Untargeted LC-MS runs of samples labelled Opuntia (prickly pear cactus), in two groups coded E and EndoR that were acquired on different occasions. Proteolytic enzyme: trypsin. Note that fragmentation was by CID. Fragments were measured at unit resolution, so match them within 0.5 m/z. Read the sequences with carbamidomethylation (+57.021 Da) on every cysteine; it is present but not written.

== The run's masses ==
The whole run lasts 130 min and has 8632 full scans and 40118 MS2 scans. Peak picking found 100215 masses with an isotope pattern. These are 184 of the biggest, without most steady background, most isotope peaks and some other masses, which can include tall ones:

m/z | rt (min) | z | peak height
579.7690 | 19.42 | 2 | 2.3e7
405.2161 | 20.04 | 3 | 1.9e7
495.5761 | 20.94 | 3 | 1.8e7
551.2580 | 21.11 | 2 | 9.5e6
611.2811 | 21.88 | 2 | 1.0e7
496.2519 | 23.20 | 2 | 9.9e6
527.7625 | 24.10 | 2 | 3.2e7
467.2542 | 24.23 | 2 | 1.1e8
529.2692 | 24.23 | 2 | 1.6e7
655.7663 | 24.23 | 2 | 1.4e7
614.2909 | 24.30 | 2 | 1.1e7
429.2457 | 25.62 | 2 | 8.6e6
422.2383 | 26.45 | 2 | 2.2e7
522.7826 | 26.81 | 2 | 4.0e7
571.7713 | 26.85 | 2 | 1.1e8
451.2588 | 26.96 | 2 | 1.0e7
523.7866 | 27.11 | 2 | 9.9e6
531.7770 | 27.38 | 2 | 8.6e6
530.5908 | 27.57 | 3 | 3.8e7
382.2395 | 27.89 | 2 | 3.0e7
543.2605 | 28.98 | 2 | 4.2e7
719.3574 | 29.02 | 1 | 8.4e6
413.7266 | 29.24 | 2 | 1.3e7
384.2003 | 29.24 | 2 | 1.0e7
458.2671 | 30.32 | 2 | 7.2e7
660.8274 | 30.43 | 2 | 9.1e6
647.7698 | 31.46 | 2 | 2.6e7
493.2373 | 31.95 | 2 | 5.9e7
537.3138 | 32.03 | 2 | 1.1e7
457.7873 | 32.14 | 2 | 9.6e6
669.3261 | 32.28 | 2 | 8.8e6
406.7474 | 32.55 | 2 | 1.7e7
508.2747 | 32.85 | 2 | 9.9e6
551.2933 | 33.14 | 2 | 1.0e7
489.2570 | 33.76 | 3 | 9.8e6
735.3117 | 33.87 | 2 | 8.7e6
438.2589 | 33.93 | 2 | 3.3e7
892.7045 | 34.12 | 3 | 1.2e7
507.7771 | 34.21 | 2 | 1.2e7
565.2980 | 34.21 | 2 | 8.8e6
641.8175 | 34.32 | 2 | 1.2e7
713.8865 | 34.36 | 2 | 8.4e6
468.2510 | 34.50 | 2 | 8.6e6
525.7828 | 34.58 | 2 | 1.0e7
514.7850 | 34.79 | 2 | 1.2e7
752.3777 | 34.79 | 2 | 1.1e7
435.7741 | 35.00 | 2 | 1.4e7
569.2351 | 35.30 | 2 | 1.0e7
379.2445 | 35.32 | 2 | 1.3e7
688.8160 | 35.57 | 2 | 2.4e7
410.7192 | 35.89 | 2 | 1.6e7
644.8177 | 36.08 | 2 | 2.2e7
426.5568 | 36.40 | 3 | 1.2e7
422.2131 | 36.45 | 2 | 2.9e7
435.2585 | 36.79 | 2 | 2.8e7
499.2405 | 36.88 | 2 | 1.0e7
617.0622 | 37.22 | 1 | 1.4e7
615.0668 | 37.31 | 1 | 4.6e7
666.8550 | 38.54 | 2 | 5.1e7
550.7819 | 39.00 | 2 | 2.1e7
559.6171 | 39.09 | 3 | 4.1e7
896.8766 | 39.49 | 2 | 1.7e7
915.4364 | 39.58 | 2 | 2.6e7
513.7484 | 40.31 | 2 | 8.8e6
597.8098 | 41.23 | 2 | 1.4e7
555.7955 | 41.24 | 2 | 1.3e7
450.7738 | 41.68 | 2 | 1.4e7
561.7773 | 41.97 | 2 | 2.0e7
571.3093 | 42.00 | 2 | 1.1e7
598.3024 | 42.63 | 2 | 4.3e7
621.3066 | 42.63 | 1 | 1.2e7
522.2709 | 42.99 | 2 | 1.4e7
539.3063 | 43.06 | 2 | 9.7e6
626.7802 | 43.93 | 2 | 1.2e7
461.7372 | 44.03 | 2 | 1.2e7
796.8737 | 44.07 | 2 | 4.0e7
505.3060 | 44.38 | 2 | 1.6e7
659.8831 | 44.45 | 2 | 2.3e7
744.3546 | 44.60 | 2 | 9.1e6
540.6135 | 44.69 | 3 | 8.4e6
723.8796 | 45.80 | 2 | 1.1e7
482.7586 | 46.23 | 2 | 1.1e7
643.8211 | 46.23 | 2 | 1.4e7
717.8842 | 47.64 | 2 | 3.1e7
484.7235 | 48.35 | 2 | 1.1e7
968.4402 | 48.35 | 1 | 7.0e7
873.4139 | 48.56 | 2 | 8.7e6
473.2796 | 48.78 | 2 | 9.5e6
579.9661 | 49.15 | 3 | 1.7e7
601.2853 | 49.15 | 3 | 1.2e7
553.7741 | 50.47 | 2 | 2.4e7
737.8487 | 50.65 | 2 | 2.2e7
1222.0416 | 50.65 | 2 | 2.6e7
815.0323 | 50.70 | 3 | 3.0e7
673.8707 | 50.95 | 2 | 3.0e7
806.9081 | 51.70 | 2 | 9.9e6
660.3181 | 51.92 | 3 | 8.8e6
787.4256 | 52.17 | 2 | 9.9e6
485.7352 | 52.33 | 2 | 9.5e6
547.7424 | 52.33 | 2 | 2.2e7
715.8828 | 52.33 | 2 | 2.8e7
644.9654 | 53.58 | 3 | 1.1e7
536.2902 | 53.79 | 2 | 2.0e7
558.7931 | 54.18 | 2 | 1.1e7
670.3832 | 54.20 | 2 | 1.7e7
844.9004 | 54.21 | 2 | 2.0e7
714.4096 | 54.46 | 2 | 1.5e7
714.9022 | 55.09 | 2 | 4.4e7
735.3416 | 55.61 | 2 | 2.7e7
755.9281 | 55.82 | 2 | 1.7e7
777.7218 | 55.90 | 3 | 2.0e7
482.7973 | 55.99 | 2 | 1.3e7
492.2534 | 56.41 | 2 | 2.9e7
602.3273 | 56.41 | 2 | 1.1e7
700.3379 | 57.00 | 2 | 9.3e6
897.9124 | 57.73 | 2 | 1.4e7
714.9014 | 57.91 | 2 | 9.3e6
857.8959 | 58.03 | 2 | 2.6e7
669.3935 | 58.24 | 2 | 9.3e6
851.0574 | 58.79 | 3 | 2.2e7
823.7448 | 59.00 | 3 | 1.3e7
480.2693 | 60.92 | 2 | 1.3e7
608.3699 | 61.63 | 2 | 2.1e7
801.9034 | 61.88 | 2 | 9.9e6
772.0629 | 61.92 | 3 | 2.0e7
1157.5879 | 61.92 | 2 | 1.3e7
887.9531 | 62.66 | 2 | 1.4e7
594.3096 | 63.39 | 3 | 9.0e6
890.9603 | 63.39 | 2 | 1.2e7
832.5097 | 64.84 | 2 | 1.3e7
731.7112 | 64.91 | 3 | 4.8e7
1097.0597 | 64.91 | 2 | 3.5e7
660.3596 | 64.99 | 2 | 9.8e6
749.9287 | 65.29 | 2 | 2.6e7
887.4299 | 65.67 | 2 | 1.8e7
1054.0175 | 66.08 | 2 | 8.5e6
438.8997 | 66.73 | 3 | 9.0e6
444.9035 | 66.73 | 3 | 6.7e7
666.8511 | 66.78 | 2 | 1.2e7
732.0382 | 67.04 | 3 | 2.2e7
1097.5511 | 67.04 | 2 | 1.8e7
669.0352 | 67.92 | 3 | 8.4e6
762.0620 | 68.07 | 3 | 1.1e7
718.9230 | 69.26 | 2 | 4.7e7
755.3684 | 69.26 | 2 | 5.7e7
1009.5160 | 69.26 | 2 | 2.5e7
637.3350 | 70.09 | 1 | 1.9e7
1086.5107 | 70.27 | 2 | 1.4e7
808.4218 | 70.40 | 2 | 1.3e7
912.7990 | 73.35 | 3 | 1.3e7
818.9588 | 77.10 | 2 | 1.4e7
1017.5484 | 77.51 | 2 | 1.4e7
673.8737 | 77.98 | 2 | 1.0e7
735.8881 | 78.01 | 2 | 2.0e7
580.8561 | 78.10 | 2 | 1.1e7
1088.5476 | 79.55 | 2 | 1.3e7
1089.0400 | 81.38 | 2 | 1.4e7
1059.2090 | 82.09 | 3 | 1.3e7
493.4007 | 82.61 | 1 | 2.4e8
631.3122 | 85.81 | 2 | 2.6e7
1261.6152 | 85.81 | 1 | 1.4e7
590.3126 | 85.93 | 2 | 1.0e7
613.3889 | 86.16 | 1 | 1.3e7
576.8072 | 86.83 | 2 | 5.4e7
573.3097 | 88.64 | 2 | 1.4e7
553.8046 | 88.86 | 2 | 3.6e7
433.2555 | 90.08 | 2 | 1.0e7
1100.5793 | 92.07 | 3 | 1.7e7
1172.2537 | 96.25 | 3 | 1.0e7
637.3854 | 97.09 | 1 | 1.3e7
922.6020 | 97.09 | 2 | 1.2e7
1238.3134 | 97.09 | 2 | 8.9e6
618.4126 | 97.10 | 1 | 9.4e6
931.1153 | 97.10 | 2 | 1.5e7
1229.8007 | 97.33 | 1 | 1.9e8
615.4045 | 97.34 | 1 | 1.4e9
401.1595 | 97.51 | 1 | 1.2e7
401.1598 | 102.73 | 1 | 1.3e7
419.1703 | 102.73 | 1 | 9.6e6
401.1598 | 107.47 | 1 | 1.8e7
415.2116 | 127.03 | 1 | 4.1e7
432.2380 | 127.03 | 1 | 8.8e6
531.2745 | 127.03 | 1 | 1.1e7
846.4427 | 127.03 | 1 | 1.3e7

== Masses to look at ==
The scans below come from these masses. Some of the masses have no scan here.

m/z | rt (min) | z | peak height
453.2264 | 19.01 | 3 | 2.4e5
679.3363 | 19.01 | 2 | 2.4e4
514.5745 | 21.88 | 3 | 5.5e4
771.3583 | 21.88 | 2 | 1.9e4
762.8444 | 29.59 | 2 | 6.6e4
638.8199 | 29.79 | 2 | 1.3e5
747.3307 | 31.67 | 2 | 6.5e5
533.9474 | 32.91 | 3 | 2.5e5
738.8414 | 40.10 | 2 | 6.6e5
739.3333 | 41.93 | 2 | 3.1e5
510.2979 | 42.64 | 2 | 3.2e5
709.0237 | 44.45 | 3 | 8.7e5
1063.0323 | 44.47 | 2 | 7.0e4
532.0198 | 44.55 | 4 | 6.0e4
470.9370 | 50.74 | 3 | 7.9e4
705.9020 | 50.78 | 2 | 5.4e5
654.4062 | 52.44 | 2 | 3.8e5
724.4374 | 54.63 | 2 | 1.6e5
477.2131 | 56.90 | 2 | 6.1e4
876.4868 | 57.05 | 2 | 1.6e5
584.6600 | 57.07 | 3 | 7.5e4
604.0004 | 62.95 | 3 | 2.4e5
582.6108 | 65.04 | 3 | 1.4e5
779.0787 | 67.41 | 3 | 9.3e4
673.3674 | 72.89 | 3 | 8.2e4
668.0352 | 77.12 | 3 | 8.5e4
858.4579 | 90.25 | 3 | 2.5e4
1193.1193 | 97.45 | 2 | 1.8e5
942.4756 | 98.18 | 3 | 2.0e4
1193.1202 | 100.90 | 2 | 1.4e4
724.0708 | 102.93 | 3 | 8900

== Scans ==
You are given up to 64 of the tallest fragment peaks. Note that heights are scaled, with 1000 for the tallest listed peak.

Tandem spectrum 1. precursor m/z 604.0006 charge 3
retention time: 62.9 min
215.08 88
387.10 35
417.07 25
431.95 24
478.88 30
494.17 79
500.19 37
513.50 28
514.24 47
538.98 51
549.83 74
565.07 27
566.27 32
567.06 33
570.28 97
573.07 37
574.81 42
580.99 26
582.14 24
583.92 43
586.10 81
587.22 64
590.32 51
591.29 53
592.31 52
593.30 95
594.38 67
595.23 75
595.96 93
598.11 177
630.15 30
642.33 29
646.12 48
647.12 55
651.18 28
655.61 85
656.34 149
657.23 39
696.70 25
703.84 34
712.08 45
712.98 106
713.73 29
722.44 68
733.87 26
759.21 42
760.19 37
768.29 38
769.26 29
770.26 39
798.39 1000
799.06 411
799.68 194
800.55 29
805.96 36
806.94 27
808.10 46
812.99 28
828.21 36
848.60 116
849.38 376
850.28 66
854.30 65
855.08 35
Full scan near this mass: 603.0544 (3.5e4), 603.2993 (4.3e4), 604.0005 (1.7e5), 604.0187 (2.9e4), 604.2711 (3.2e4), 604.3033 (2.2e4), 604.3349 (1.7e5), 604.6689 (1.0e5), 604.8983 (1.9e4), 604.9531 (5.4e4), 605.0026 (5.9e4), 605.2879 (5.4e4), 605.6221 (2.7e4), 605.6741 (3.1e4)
Hits:
- ITGDIVLAAAYAHELPR (99%)
Assignments:
y6: 722.44
y12++: 656.34
y15++: 798.39
y16++: 849.38
b2: 215.08
b4: 387.10
b5: 500.19
prec-H2O+++: 598.11

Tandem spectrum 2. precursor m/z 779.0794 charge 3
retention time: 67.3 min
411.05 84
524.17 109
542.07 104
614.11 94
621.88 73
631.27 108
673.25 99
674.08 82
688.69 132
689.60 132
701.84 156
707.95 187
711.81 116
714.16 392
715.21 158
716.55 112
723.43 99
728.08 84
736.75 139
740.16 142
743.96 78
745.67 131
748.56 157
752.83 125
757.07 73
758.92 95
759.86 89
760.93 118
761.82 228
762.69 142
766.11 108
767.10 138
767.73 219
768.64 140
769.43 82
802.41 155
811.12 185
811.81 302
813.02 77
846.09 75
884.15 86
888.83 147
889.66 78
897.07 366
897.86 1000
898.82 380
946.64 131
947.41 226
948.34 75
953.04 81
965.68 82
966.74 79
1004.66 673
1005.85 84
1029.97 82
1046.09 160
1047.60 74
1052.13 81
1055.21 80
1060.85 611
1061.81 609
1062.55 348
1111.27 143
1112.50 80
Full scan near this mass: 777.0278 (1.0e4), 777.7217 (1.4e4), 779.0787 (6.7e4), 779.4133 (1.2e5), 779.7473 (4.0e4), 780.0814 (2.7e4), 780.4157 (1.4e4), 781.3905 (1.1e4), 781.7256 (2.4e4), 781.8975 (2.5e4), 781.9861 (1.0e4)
Hits:
- ITLDVPSEHIALSNMPVIEEK (99%)
Assignments:
y6: 714.16
y16++: 897.86
y18++: 1004.66
y19++: 1060.85
b15++: 811.81
y6 isotope: 715.21

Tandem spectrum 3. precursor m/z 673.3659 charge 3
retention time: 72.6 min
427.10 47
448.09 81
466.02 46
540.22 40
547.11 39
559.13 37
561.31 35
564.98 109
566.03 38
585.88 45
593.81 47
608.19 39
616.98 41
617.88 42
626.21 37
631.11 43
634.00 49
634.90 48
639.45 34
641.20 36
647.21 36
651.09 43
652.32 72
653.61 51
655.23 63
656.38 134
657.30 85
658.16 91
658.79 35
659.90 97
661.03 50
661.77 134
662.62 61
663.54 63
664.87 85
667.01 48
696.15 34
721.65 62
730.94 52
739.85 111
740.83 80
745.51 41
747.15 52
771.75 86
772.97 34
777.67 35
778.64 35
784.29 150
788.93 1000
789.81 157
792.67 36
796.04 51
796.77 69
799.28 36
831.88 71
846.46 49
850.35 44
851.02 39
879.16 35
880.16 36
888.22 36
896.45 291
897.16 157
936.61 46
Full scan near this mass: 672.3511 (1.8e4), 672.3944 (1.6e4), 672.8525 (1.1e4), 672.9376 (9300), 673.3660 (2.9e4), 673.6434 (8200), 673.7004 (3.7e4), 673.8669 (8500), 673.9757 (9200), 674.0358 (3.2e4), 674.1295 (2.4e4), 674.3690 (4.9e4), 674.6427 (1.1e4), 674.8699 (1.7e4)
Hits:
- LIQ[Deamidated]AIEDLKLDSLVM[Oxidation]GSR (98%)
Assignments:
y4: 466.02
y5: 564.98
y13++: 739.85
y16++: 896.45
b4: 427.10
b5: 540.22
b7: 784.29
b8: 897.16
y4-H2O: 448.09
b12-H2O++: 661.77
y5 isotope: 566.03

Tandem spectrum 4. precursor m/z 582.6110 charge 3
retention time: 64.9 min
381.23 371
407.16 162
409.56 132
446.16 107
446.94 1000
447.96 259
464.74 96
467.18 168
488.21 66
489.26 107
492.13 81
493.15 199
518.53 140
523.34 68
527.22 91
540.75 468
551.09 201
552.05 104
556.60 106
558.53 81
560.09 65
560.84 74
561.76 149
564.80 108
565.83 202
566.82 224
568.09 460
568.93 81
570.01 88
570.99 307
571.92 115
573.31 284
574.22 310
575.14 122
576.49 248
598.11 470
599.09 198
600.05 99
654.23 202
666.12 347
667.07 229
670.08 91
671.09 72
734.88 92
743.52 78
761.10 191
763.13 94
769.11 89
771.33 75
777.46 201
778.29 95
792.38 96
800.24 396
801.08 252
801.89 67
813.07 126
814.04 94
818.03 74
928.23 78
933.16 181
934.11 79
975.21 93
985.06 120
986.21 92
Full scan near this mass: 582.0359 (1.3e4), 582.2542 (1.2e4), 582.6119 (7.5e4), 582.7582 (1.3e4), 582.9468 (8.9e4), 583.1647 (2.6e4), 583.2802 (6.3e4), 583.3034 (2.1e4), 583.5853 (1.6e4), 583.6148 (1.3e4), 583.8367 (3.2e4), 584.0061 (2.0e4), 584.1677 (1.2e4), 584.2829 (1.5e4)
Hits:
- HAIEFYGDFDGSFLK (99%)
Assignments:
y5: 551.09
y6: 666.12
y8: 928.23
y8++: 464.74
y9++: 493.15
y13++: 769.11
b6: 761.10
b6++: 381.23
b7++: 409.56
b8: 933.16
b8++: 467.18
b9++: 540.75
b12++: 670.08
b13++: 743.52
b14++: 800.24
y3 or y7++: 407.16
b5 or b10++: 598.11
prec-H2O+++: 576.49
b8 isotope: 934.11

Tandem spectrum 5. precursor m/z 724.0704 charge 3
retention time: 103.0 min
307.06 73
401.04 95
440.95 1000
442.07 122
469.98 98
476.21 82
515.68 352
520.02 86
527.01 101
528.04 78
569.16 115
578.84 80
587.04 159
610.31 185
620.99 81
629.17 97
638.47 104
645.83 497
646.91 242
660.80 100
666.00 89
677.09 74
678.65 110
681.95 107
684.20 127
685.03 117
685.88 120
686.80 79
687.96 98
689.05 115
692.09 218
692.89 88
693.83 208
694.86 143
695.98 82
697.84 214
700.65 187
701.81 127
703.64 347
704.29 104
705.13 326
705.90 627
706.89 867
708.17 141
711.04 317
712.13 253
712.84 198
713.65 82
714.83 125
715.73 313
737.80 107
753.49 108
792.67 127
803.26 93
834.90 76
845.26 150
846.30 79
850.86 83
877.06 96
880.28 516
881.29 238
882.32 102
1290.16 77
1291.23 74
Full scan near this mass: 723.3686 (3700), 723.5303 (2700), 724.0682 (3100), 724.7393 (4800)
Hits:
- EGFFPWIDQVAPTLVPLLK (90%)
Assignments:
y5: 569.16
y8: 880.28
y8++: 440.95
y9++: 476.21
y13++: 703.64
b10++: 610.31
b11++: 645.83
b15++: 850.86
y8 isotope: 881.29

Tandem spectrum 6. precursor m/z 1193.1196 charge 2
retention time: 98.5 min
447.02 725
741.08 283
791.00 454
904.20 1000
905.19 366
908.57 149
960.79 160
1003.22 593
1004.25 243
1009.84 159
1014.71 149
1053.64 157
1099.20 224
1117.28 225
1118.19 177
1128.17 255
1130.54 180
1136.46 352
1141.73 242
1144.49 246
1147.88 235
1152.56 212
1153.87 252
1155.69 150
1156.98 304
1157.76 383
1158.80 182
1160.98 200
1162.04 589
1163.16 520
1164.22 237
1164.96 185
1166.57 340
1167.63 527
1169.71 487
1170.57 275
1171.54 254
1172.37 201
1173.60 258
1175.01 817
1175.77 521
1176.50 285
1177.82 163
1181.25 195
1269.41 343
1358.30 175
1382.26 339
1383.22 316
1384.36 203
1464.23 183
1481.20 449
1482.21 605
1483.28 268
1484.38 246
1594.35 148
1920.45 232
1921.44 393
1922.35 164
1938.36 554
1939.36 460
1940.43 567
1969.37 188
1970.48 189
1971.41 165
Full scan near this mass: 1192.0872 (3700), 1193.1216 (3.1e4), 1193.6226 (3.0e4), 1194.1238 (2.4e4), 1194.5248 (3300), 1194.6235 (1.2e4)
Hits:
- TANEPSAGTQAAVALVLSGSLPSPF (40%)
- other (60%)
Assignments:
y4: 447.02
y8: 791.00
y9: 904.20
y10: 1003.22
b12: 1099.20
b14: 1269.41
b15: 1382.26
b13-NH3: 1181.25
y9 isotope: 905.19
y10 isotope: 1004.25
b15 isotope: 1383.22

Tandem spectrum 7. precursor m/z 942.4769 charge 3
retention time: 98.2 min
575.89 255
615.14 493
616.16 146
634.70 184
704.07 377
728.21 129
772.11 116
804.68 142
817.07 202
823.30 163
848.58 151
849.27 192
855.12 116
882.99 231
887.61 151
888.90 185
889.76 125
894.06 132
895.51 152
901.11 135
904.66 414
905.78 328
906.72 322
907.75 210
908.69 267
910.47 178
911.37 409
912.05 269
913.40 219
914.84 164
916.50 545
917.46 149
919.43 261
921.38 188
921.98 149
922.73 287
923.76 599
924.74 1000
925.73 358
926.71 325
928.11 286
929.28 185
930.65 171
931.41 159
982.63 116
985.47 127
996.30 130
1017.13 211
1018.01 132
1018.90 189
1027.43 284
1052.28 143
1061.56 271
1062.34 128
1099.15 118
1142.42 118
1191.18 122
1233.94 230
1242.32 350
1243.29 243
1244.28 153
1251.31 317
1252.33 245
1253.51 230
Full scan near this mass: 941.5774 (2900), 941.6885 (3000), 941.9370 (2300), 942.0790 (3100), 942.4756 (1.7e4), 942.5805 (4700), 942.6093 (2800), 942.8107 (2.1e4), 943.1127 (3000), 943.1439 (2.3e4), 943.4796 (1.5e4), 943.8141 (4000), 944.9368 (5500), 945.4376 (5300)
Hits:
- DLISDNNPMVVANAVAALAEIQENSAR (65%)
- other (35%)
Assignments:
y6: 704.07
y18++: 913.40
y24++: 1242.32
b17++: 848.58
b21++: 1061.56

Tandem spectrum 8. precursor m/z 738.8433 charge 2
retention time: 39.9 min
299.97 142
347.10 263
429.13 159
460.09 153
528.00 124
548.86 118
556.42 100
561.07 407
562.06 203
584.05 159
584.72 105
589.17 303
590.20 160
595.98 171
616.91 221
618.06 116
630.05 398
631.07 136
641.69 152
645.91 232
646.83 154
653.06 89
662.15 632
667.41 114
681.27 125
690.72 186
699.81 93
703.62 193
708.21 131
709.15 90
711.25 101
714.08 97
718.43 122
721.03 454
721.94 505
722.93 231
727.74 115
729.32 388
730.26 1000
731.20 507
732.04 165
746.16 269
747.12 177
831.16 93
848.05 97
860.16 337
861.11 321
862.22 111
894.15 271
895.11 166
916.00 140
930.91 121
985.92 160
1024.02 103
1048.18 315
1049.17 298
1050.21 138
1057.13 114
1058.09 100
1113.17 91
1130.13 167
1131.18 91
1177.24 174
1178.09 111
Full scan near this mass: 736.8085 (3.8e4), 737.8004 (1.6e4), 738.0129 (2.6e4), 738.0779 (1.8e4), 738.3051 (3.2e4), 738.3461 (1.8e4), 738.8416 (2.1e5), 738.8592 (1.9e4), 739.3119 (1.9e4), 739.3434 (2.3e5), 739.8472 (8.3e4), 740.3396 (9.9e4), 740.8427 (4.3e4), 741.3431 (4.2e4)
Hits:
- DAIEGMNGQTLDGR (99%)
Assignments:
y3: 347.10
y4: 460.09
y5: 561.07
y7: 746.16
y8: 860.16
y10: 1048.18
y11: 1177.24
y11++: 589.17
y13++: 681.27
b3: 299.97
b4: 429.13
b6: 616.91
b9: 916.00
b11: 1130.13
b7-NH3: 714.08
y5 isotope: 562.06
b6 isotope: 618.06
b11 isotope: 1131.18
y11 isotope: 1178.09

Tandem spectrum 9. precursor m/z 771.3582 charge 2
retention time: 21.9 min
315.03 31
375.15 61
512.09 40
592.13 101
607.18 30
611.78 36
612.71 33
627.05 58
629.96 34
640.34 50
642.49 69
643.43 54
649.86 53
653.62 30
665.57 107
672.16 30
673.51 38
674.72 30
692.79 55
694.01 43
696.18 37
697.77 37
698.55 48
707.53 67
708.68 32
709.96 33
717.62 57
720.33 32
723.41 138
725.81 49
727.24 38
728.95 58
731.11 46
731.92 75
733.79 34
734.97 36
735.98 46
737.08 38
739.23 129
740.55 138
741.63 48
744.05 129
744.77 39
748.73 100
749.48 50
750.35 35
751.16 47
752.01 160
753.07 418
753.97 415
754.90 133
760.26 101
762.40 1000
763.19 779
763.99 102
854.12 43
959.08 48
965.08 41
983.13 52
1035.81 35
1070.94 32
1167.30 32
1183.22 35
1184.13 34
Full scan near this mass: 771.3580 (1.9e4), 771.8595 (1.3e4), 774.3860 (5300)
Hits:
- QEATEEDVQHVEK (95%)
Assignments:
y3: 375.15
y5: 640.34
y6: 739.23
prec-H2O++: 762.40

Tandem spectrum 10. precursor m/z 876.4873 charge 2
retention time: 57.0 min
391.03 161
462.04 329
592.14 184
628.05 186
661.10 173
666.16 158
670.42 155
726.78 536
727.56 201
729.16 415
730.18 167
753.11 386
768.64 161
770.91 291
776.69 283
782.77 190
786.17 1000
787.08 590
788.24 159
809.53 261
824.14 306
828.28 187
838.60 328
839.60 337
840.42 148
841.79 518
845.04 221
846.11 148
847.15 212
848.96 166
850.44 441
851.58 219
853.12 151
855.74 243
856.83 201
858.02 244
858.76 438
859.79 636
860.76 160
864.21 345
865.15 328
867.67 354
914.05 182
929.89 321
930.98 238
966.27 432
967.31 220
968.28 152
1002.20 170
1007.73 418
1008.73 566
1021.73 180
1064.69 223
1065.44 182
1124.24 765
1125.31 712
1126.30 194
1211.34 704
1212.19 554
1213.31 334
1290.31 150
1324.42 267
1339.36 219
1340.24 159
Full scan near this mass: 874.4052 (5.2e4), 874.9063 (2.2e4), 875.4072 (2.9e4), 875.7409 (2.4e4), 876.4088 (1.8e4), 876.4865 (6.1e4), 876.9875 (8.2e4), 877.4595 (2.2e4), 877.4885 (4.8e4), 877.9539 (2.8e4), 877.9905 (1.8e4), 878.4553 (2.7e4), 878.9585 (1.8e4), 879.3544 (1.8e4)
Hits:
- ISVIQSPLQGPGLAESR (99%)
Assignments:
y3: 391.03
y4: 462.04
y7: 729.16
y8: 786.17
y9: 914.05
y11: 1124.24
y12: 1211.34
y13: 1339.36
y13++: 670.42
y14++: 726.78
b6: 628.05
b9: 966.27
prec-H2O++: 867.67
y7 isotope: 730.18
y8 isotope: 787.08
b9 isotope: 967.31
y12 isotope: 1212.19
y13 isotope: 1340.24

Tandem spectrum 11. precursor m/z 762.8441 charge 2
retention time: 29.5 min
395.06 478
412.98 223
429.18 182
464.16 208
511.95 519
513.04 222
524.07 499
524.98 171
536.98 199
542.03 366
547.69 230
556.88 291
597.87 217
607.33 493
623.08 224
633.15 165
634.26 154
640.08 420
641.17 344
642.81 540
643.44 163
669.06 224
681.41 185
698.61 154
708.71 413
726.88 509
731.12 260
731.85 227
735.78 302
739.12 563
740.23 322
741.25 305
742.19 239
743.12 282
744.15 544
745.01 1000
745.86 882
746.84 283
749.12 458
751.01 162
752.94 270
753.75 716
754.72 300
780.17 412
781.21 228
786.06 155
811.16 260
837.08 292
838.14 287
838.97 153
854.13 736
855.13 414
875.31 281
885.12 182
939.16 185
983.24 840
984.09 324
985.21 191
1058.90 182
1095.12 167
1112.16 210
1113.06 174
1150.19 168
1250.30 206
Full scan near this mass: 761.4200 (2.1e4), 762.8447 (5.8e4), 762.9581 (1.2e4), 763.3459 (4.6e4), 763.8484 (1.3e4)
Hits:
- [Gln->pyro-Glu]-QEATEEDVQHVEK (99%)
Assignments:
y4: 511.95
y5: 640.08
y6: 739.12
y7: 854.13
y8: 983.24
y9: 1112.16
y10++: 607.33
y11++: 642.81
b4: 412.98
b5: 542.03
b7: 786.06
b8: 885.12
b10: 1150.19
y5-NH3: 623.08
y7-NH3: 837.08
b4-H2O: 395.06
b5-H2O: 524.07
prec-H2O++: 753.75
y4 isotope: 513.04
y6 isotope: 740.23
y7 isotope: 855.13
y8 isotope: 984.09
y9 isotope: 1113.06

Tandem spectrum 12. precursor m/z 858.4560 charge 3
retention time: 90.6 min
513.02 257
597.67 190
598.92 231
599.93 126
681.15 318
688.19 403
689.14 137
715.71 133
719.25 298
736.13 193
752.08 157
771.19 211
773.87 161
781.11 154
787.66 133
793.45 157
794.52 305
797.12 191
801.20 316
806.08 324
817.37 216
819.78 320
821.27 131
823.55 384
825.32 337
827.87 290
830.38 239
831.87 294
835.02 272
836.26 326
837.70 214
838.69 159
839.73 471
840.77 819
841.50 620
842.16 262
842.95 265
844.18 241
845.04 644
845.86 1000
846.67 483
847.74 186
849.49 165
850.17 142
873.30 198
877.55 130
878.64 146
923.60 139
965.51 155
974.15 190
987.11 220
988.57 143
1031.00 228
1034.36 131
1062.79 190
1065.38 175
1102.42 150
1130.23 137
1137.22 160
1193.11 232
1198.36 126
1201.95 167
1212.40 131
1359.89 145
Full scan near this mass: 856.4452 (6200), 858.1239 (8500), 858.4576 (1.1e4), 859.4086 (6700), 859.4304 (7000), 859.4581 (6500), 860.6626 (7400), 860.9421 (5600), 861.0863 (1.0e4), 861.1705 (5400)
Hits:
- LFPADVQIQSIYPLPDIADLESK picked at isotope +1 (25%)
- other (75%)
Assignments:
y12++: 681.15
y14++: 781.11
y15++: 845.04
y17++: 965.51
b12++: 688.19
b14++: 793.45
b15++: 842.16

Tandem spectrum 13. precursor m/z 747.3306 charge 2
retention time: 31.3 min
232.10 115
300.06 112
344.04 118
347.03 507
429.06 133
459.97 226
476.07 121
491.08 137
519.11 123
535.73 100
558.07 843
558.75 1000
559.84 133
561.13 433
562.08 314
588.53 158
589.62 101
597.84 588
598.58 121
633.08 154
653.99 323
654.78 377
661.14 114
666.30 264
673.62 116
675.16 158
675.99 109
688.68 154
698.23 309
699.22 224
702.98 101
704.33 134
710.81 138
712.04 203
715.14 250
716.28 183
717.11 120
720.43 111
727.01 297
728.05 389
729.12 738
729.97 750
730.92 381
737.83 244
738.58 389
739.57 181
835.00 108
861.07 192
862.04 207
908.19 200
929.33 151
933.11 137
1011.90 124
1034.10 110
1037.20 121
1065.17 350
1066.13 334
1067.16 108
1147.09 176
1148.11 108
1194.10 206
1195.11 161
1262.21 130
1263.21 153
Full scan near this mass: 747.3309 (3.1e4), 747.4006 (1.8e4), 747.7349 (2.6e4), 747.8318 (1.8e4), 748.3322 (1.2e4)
Compared with scan 8, the neutral mass is about 16.97 Da heavier. The peaks in common include that scan's b3, b4, y3, y4 and y5. Shifted by that mass, divided by the ion's charge: that scan's b9 to 933.11, b11 to 1147.09, y10 to 1065.17, y11 to 1194.10, y11++ to 597.84.
Hits:
- DAIEGM[Oxidation]N[Deamidated]GQTLDGR (90%)
- DAIEGM[Oxidation]NGQ[Deamidated]TLDGR (5%)
The peaks do not settle the modification site.
Assignments, taking the likeliest candidate:
y2: 232.10
y3: 347.03
y4: 459.97
y5: 561.13
y8: 861.07
y10: 1065.17
y11: 1194.10
y11++: 597.84
y12++: 653.99
b3: 300.06
b4: 429.06
b6: 633.08
b9: 933.11
b10: 1034.10
b11: 1147.09
b12: 1262.21
b7-H2O: 729.97
prec-H2O++: 738.58
b7-H2O isotope: 730.92
b11 isotope: 1148.11
y11 isotope: 1195.11

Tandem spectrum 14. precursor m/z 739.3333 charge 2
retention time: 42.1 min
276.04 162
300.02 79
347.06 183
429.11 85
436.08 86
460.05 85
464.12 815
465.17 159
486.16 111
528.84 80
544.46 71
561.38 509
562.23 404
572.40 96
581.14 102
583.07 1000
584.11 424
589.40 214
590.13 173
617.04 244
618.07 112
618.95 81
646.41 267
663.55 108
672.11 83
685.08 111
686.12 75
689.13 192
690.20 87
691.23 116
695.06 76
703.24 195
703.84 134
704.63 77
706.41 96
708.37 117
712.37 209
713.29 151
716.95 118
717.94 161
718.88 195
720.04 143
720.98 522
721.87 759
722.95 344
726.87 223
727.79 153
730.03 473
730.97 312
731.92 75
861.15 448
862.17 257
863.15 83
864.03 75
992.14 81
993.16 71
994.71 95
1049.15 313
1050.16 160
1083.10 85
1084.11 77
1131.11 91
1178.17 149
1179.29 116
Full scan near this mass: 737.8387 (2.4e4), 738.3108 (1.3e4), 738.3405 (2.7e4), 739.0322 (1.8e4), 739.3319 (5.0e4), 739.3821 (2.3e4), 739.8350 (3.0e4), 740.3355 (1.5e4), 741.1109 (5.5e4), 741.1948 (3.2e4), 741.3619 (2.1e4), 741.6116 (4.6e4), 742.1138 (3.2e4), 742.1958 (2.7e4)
Against scan 8, this peptide measures about 0.98 Da heavier. The peaks in common include that scan's b3, b4, b6, y3, y4 and y5.
Hits:
- DAIEGMN[Deamidated]GQTLDGR (80%)
- DAIEGMNGQ[Deamidated]TLDGR (20%)
The peaks do not settle the modification site.
Assignments, taking the likeliest candidate:
y3: 347.06
y4: 460.05
y5: 561.38
y6: 689.13
y8: 861.15
y9: 992.14
y10: 1049.15
y11: 1178.17
y12++: 646.41
b3: 300.02
b4: 429.11
b5: 486.16
b6: 617.04
b11: 1131.11
y6-NH3: 672.11
prec-H2O++: 730.03
b6 isotope: 618.07
y6 isotope: 690.20
y8 isotope: 862.17
y10 isotope: 1050.16
y11 isotope: 1179.29

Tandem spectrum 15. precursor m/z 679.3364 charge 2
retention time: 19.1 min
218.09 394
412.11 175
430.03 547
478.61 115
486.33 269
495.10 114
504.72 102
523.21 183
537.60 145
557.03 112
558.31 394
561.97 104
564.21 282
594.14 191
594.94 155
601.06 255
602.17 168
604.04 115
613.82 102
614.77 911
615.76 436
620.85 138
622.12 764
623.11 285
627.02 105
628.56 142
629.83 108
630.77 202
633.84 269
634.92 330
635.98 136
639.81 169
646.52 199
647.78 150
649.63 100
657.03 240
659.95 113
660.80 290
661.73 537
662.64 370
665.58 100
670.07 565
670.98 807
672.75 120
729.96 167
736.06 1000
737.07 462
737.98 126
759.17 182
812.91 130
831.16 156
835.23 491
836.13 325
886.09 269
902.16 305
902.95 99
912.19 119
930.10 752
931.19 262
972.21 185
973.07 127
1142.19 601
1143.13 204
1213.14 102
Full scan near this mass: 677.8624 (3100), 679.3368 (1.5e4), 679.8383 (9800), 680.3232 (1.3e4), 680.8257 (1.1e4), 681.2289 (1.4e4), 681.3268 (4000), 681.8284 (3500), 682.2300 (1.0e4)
Hits:
- LGNTHVTATCGAR (99%)
Assignments:
y5: 564.21
y6: 634.92
y7: 736.06
y8: 835.23
y9: 972.21
b5: 523.21
b6: 622.12
b6-H2O: 604.04
a5: 495.10
y11++ or a6: 594.14
prec-H2O++: 670.07
prec-NH3++: 670.98
b6 isotope: 623.11
y6 isotope: 635.98
y7 isotope: 737.07
y8 isotope: 836.13
y9 isotope: 973.07

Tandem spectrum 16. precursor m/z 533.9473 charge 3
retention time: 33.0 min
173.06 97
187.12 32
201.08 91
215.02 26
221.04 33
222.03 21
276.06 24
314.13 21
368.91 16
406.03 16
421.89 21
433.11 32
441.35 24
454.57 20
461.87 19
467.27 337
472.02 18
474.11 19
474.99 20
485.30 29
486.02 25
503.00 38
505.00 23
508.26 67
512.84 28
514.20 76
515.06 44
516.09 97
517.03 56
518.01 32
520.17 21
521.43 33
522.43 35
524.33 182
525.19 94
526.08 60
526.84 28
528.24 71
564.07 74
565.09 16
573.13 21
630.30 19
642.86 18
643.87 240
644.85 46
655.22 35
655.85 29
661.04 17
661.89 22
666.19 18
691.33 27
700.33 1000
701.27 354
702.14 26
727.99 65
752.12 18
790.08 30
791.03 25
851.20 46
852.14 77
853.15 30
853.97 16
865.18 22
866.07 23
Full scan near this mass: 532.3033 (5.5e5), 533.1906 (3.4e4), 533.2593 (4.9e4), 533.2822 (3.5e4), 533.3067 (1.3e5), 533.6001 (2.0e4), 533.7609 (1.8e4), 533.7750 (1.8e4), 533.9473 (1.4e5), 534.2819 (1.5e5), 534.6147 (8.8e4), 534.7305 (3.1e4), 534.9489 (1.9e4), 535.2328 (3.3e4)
Hits:
- SILCRPDGGAGLAGQK (99%)
Assignments:
y5: 516.09
y6: 573.13
y13++: 643.87
y14++: 700.33
y14+++: 467.27
b2: 201.08
b10++: 514.20
a2: 173.06

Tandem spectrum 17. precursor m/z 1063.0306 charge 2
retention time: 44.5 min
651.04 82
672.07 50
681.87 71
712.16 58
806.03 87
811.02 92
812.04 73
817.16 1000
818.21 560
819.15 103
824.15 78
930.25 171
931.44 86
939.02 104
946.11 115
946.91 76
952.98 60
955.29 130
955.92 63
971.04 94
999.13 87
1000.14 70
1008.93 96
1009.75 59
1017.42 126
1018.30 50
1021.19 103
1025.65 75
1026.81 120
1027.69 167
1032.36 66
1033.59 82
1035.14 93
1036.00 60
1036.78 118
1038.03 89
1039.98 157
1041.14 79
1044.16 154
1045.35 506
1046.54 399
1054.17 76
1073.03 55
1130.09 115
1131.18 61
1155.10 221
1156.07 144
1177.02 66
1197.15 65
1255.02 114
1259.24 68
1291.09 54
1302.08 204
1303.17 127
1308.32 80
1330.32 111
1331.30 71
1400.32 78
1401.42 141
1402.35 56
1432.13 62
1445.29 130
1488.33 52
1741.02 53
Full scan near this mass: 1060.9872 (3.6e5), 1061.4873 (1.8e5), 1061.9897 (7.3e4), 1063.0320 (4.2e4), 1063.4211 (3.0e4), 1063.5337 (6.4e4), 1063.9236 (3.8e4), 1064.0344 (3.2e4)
Hits:
- AYESATTAAEAELPPTHPIR (90%)
Assignments:
y7: 817.16
y8: 930.25
y11: 1259.24
y12: 1330.32
y13: 1401.42
y18++: 946.11
b13: 1308.32
y7 isotope: 818.21
y8 isotope: 931.44
y12 isotope: 1331.30
y13 isotope: 1402.35

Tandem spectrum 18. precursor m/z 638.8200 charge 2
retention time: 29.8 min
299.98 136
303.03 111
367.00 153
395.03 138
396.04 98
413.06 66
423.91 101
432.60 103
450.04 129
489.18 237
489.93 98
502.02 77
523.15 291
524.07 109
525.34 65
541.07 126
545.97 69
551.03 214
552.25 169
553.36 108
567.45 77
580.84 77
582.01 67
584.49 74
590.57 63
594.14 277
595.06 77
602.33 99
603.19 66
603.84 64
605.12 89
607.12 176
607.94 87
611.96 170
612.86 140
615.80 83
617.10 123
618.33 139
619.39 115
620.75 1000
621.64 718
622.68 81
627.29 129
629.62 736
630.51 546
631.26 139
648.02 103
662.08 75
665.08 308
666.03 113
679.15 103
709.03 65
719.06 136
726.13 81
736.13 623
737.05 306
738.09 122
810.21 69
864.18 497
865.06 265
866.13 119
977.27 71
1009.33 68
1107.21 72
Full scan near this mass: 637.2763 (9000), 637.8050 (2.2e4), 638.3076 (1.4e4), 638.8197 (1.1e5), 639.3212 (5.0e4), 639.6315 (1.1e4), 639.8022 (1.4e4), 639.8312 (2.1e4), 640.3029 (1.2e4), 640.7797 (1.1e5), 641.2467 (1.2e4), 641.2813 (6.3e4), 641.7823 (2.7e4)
Hits:
- EGLLQANTM[Oxidation]QR (99%)
Assignments:
y2: 303.03
y3: 450.04
y4: 551.03
y5: 665.08
y6: 736.13
y7: 864.18
y7++: 432.60
y8: 977.27
y8++: 489.18
b3: 299.98
b4: 413.06
b5: 541.07
b7: 726.13
b4-H2O: 395.03
b5-H2O: 523.15
b6-H2O: 594.14
b7-NH3: 709.03
b8-NH3: 810.21
prec-H2O++: 629.62
y5 isotope: 666.03
y6 isotope: 737.05
y7 isotope: 865.06

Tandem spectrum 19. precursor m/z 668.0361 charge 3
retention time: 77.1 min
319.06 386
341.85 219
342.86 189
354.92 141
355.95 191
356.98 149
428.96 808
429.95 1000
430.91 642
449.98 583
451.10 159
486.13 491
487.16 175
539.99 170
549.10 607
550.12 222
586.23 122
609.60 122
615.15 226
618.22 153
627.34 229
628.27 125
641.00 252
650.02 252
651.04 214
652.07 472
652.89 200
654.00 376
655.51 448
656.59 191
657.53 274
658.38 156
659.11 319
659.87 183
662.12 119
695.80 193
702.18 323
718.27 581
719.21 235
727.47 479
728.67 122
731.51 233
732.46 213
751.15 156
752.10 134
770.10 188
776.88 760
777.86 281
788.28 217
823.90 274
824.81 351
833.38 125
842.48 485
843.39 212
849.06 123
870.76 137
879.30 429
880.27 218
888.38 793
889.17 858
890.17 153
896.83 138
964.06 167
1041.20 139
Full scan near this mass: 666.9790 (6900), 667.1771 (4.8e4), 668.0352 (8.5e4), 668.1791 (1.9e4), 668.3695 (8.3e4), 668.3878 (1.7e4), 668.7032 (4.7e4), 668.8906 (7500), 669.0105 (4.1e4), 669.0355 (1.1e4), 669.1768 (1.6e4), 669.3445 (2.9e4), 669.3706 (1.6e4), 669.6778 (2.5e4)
Compared with scan 3, the neutral mass is about 15.99 Da lighter. Moved by the same mass, divided by the ion's charge: scan 3's y4 to 449.98, y5 to 549.10, y16++ to 888.38.
Hits:
- LIQ[Deamidated]AIEDLKLDSLVMGSR (95%)
Assignments:
y3: 319.06
y4: 449.98
y5: 549.10
y11++: 609.60
y14++: 788.28
y15++: 823.90
y16++: 888.38
b3: 355.95
b11++: 627.34
b13++: 727.47
b14++: 776.88
b15++: 842.48
b16++: 870.76
b8-H2O or y16-H2O++: 879.30
y4 isotope: 451.10
y5 isotope: 550.12

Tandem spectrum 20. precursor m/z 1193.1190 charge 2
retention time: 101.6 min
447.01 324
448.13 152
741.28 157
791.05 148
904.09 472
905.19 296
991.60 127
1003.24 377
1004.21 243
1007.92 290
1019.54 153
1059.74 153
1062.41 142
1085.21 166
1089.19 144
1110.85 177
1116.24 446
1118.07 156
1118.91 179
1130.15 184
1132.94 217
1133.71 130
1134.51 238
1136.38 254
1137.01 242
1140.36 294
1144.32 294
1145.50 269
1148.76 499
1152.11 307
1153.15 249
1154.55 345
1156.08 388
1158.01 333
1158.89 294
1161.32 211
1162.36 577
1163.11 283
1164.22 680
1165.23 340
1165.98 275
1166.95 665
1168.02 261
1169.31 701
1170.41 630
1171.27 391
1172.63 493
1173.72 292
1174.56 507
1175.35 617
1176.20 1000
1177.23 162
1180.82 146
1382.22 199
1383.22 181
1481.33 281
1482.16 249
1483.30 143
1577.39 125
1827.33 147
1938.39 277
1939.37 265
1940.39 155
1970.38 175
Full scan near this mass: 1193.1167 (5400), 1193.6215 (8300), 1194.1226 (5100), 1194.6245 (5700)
Hits:
- TANEPSAGTQAAVALVLSGSLPSPF (25%)
- other (75%)
Assignments:
y4: 447.01
y8: 791.05
y9: 904.09
y10: 1003.24
y11: 1116.24
b15: 1382.22
b16: 1481.33
b17-NH3: 1577.39
y9 isotope: 905.19
y10 isotope: 1004.21
b15 isotope: 1383.22
b16 isotope: 1482.16

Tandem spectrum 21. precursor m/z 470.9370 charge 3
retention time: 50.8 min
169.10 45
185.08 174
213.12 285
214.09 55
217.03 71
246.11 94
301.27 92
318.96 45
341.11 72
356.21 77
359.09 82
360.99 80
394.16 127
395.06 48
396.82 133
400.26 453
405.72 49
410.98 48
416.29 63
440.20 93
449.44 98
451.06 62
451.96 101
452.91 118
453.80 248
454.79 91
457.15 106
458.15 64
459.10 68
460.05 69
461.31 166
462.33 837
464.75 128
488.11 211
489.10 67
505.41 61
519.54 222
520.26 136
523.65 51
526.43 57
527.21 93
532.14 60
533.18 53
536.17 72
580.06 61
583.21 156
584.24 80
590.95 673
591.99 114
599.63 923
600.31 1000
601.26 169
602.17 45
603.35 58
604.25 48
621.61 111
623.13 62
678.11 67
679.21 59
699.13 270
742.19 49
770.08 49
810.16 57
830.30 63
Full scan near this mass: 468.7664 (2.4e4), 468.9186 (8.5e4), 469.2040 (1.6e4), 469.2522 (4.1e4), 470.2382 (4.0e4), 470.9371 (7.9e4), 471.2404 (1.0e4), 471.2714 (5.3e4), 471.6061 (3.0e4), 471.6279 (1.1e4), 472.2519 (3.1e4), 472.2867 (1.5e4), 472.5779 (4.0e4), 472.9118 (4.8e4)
Hits:
- IVPGAAATEIELAR (99%)
Assignments:
y2: 246.11
y3: 359.09
y4: 488.11
y5++: 301.27
y7++: 416.29
y8++: 451.96
y12++: 600.31
b2: 213.12
b9++: 405.72
b10++: 462.33
b11++: 527.21
y12-H2O++: 590.95
b9-H2O++: 396.82
a2: 185.08
b12++ or y5-H2O: 583.21
y4 isotope: 489.10

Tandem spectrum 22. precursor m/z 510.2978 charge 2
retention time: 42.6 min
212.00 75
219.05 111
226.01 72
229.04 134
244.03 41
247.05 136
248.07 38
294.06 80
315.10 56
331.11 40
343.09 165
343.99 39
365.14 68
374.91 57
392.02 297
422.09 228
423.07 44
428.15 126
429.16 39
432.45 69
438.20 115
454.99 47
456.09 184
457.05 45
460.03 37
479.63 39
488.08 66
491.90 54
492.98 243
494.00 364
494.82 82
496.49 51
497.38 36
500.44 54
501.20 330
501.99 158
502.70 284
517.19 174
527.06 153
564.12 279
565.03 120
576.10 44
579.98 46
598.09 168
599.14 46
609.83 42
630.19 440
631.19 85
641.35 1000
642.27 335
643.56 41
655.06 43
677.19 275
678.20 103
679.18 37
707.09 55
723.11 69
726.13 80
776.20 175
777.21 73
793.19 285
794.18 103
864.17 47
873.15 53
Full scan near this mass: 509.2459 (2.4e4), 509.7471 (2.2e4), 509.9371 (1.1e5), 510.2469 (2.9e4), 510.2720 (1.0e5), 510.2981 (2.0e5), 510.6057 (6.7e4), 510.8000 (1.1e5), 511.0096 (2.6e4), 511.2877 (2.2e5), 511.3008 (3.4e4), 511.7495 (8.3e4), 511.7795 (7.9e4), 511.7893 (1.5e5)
Hits:
- GSVVIAAGAFK (99%)
Assignments:
y2: 294.06
y3: 365.14
y4: 422.09
y5: 492.98
y5++: 247.05
y6: 564.12
y7: 677.19
y8: 776.20
b3: 244.03
b4: 343.09
b5: 456.09
b6: 527.06
b7: 598.09
b8: 655.06
b9: 726.13
b10: 873.15
b3-H2O: 226.01
a4: 315.10
y9++ or b5-H2O: 438.20
prec-H2O++: 501.20
y4 isotope: 423.07
b5 isotope: 457.05
y6 isotope: 565.03
b7 isotope: 599.14
y7 isotope: 678.20
y8 isotope: 777.21

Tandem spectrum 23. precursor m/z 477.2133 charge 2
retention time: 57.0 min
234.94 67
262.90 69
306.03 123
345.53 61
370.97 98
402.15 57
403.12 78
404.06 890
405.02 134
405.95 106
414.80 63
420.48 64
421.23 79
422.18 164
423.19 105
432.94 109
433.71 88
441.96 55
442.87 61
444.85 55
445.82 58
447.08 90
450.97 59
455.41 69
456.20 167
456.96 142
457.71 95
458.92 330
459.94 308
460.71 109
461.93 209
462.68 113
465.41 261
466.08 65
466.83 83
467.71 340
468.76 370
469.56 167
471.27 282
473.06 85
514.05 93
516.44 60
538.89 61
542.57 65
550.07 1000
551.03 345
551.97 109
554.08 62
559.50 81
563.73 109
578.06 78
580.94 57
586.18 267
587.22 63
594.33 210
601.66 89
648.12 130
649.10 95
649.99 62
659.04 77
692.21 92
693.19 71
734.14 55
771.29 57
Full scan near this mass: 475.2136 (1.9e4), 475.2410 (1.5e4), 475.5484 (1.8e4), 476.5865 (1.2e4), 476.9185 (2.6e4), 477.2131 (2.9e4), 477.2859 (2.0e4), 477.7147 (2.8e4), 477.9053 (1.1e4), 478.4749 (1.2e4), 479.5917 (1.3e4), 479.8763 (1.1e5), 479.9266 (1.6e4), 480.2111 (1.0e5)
Hits:
- SFAPFPAGC (90%)
Assignments:
y4: 404.06
y6: 648.12
b2: 234.94
b3: 306.03
b4: 403.12
b5: 550.07
y4 isotope: 405.02

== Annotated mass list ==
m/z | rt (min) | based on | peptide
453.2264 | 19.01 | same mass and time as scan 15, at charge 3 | LGNTHVTATCGAR
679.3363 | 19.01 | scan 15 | LGNTHVTATCGAR
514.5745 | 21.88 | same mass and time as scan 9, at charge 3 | QEATEEDVQHVEK
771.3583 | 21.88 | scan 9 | QEATEEDVQHVEK
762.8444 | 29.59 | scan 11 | [Gln->pyro-Glu]-QEATEEDVQHVEK
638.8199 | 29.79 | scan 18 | EGLLQANTM[Oxidation]QR
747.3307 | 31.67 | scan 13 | DAIEGM[Oxidation]N[Deamidated]GQTLDGR (site uncertain)
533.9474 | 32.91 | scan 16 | SILCRPDGGAGLAGQK
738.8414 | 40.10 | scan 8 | DAIEGMNGQTLDGR
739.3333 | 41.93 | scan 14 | DAIEGMN[Deamidated]GQTLDGR (site uncertain)
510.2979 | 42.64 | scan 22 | GSVVIAAGAFK
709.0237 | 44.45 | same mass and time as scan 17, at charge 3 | AYESATTAAEAELPPTHPIR
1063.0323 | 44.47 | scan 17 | AYESATTAAEAELPPTHPIR
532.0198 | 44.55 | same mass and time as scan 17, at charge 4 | AYESATTAAEAELPPTHPIR
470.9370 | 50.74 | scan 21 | IVPGAAATEIELAR
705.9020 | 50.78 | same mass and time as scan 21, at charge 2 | IVPGAAATEIELAR
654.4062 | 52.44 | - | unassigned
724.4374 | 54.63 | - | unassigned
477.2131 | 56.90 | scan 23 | SFAPFPAGC
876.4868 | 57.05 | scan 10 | ISVIQSPLQGPGLAESR
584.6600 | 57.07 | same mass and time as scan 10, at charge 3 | ISVIQSPLQGPGLAESR
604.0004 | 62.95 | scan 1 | ITGDIVLAAAYAHELPR
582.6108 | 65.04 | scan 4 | HAIEFYGDFDGSFLK
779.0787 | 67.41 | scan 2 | ITLDVPSEHIALSNMPVIEEK
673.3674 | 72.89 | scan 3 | LIQ[Deamidated]AIEDLKLDSLVM[Oxidation]GSR
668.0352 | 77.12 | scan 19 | LIQ[Deamidated]AIEDLKLDSLVMGSR
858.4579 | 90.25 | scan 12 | LFPADVQIQSIYPLPDIADLESK picked at isotope +1 (only a guess)
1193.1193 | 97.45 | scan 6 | TANEPSAGTQAAVALVLSGSLPSPF (only a guess)
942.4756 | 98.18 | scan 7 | DLISDNNPMVVANAVAALAEIQENSAR (uncertain)
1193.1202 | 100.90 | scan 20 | TANEPSAGTQAAVALVLSGSLPSPF (only a guess)
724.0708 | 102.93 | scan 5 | EGFFPWIDQVAPTLVPLLK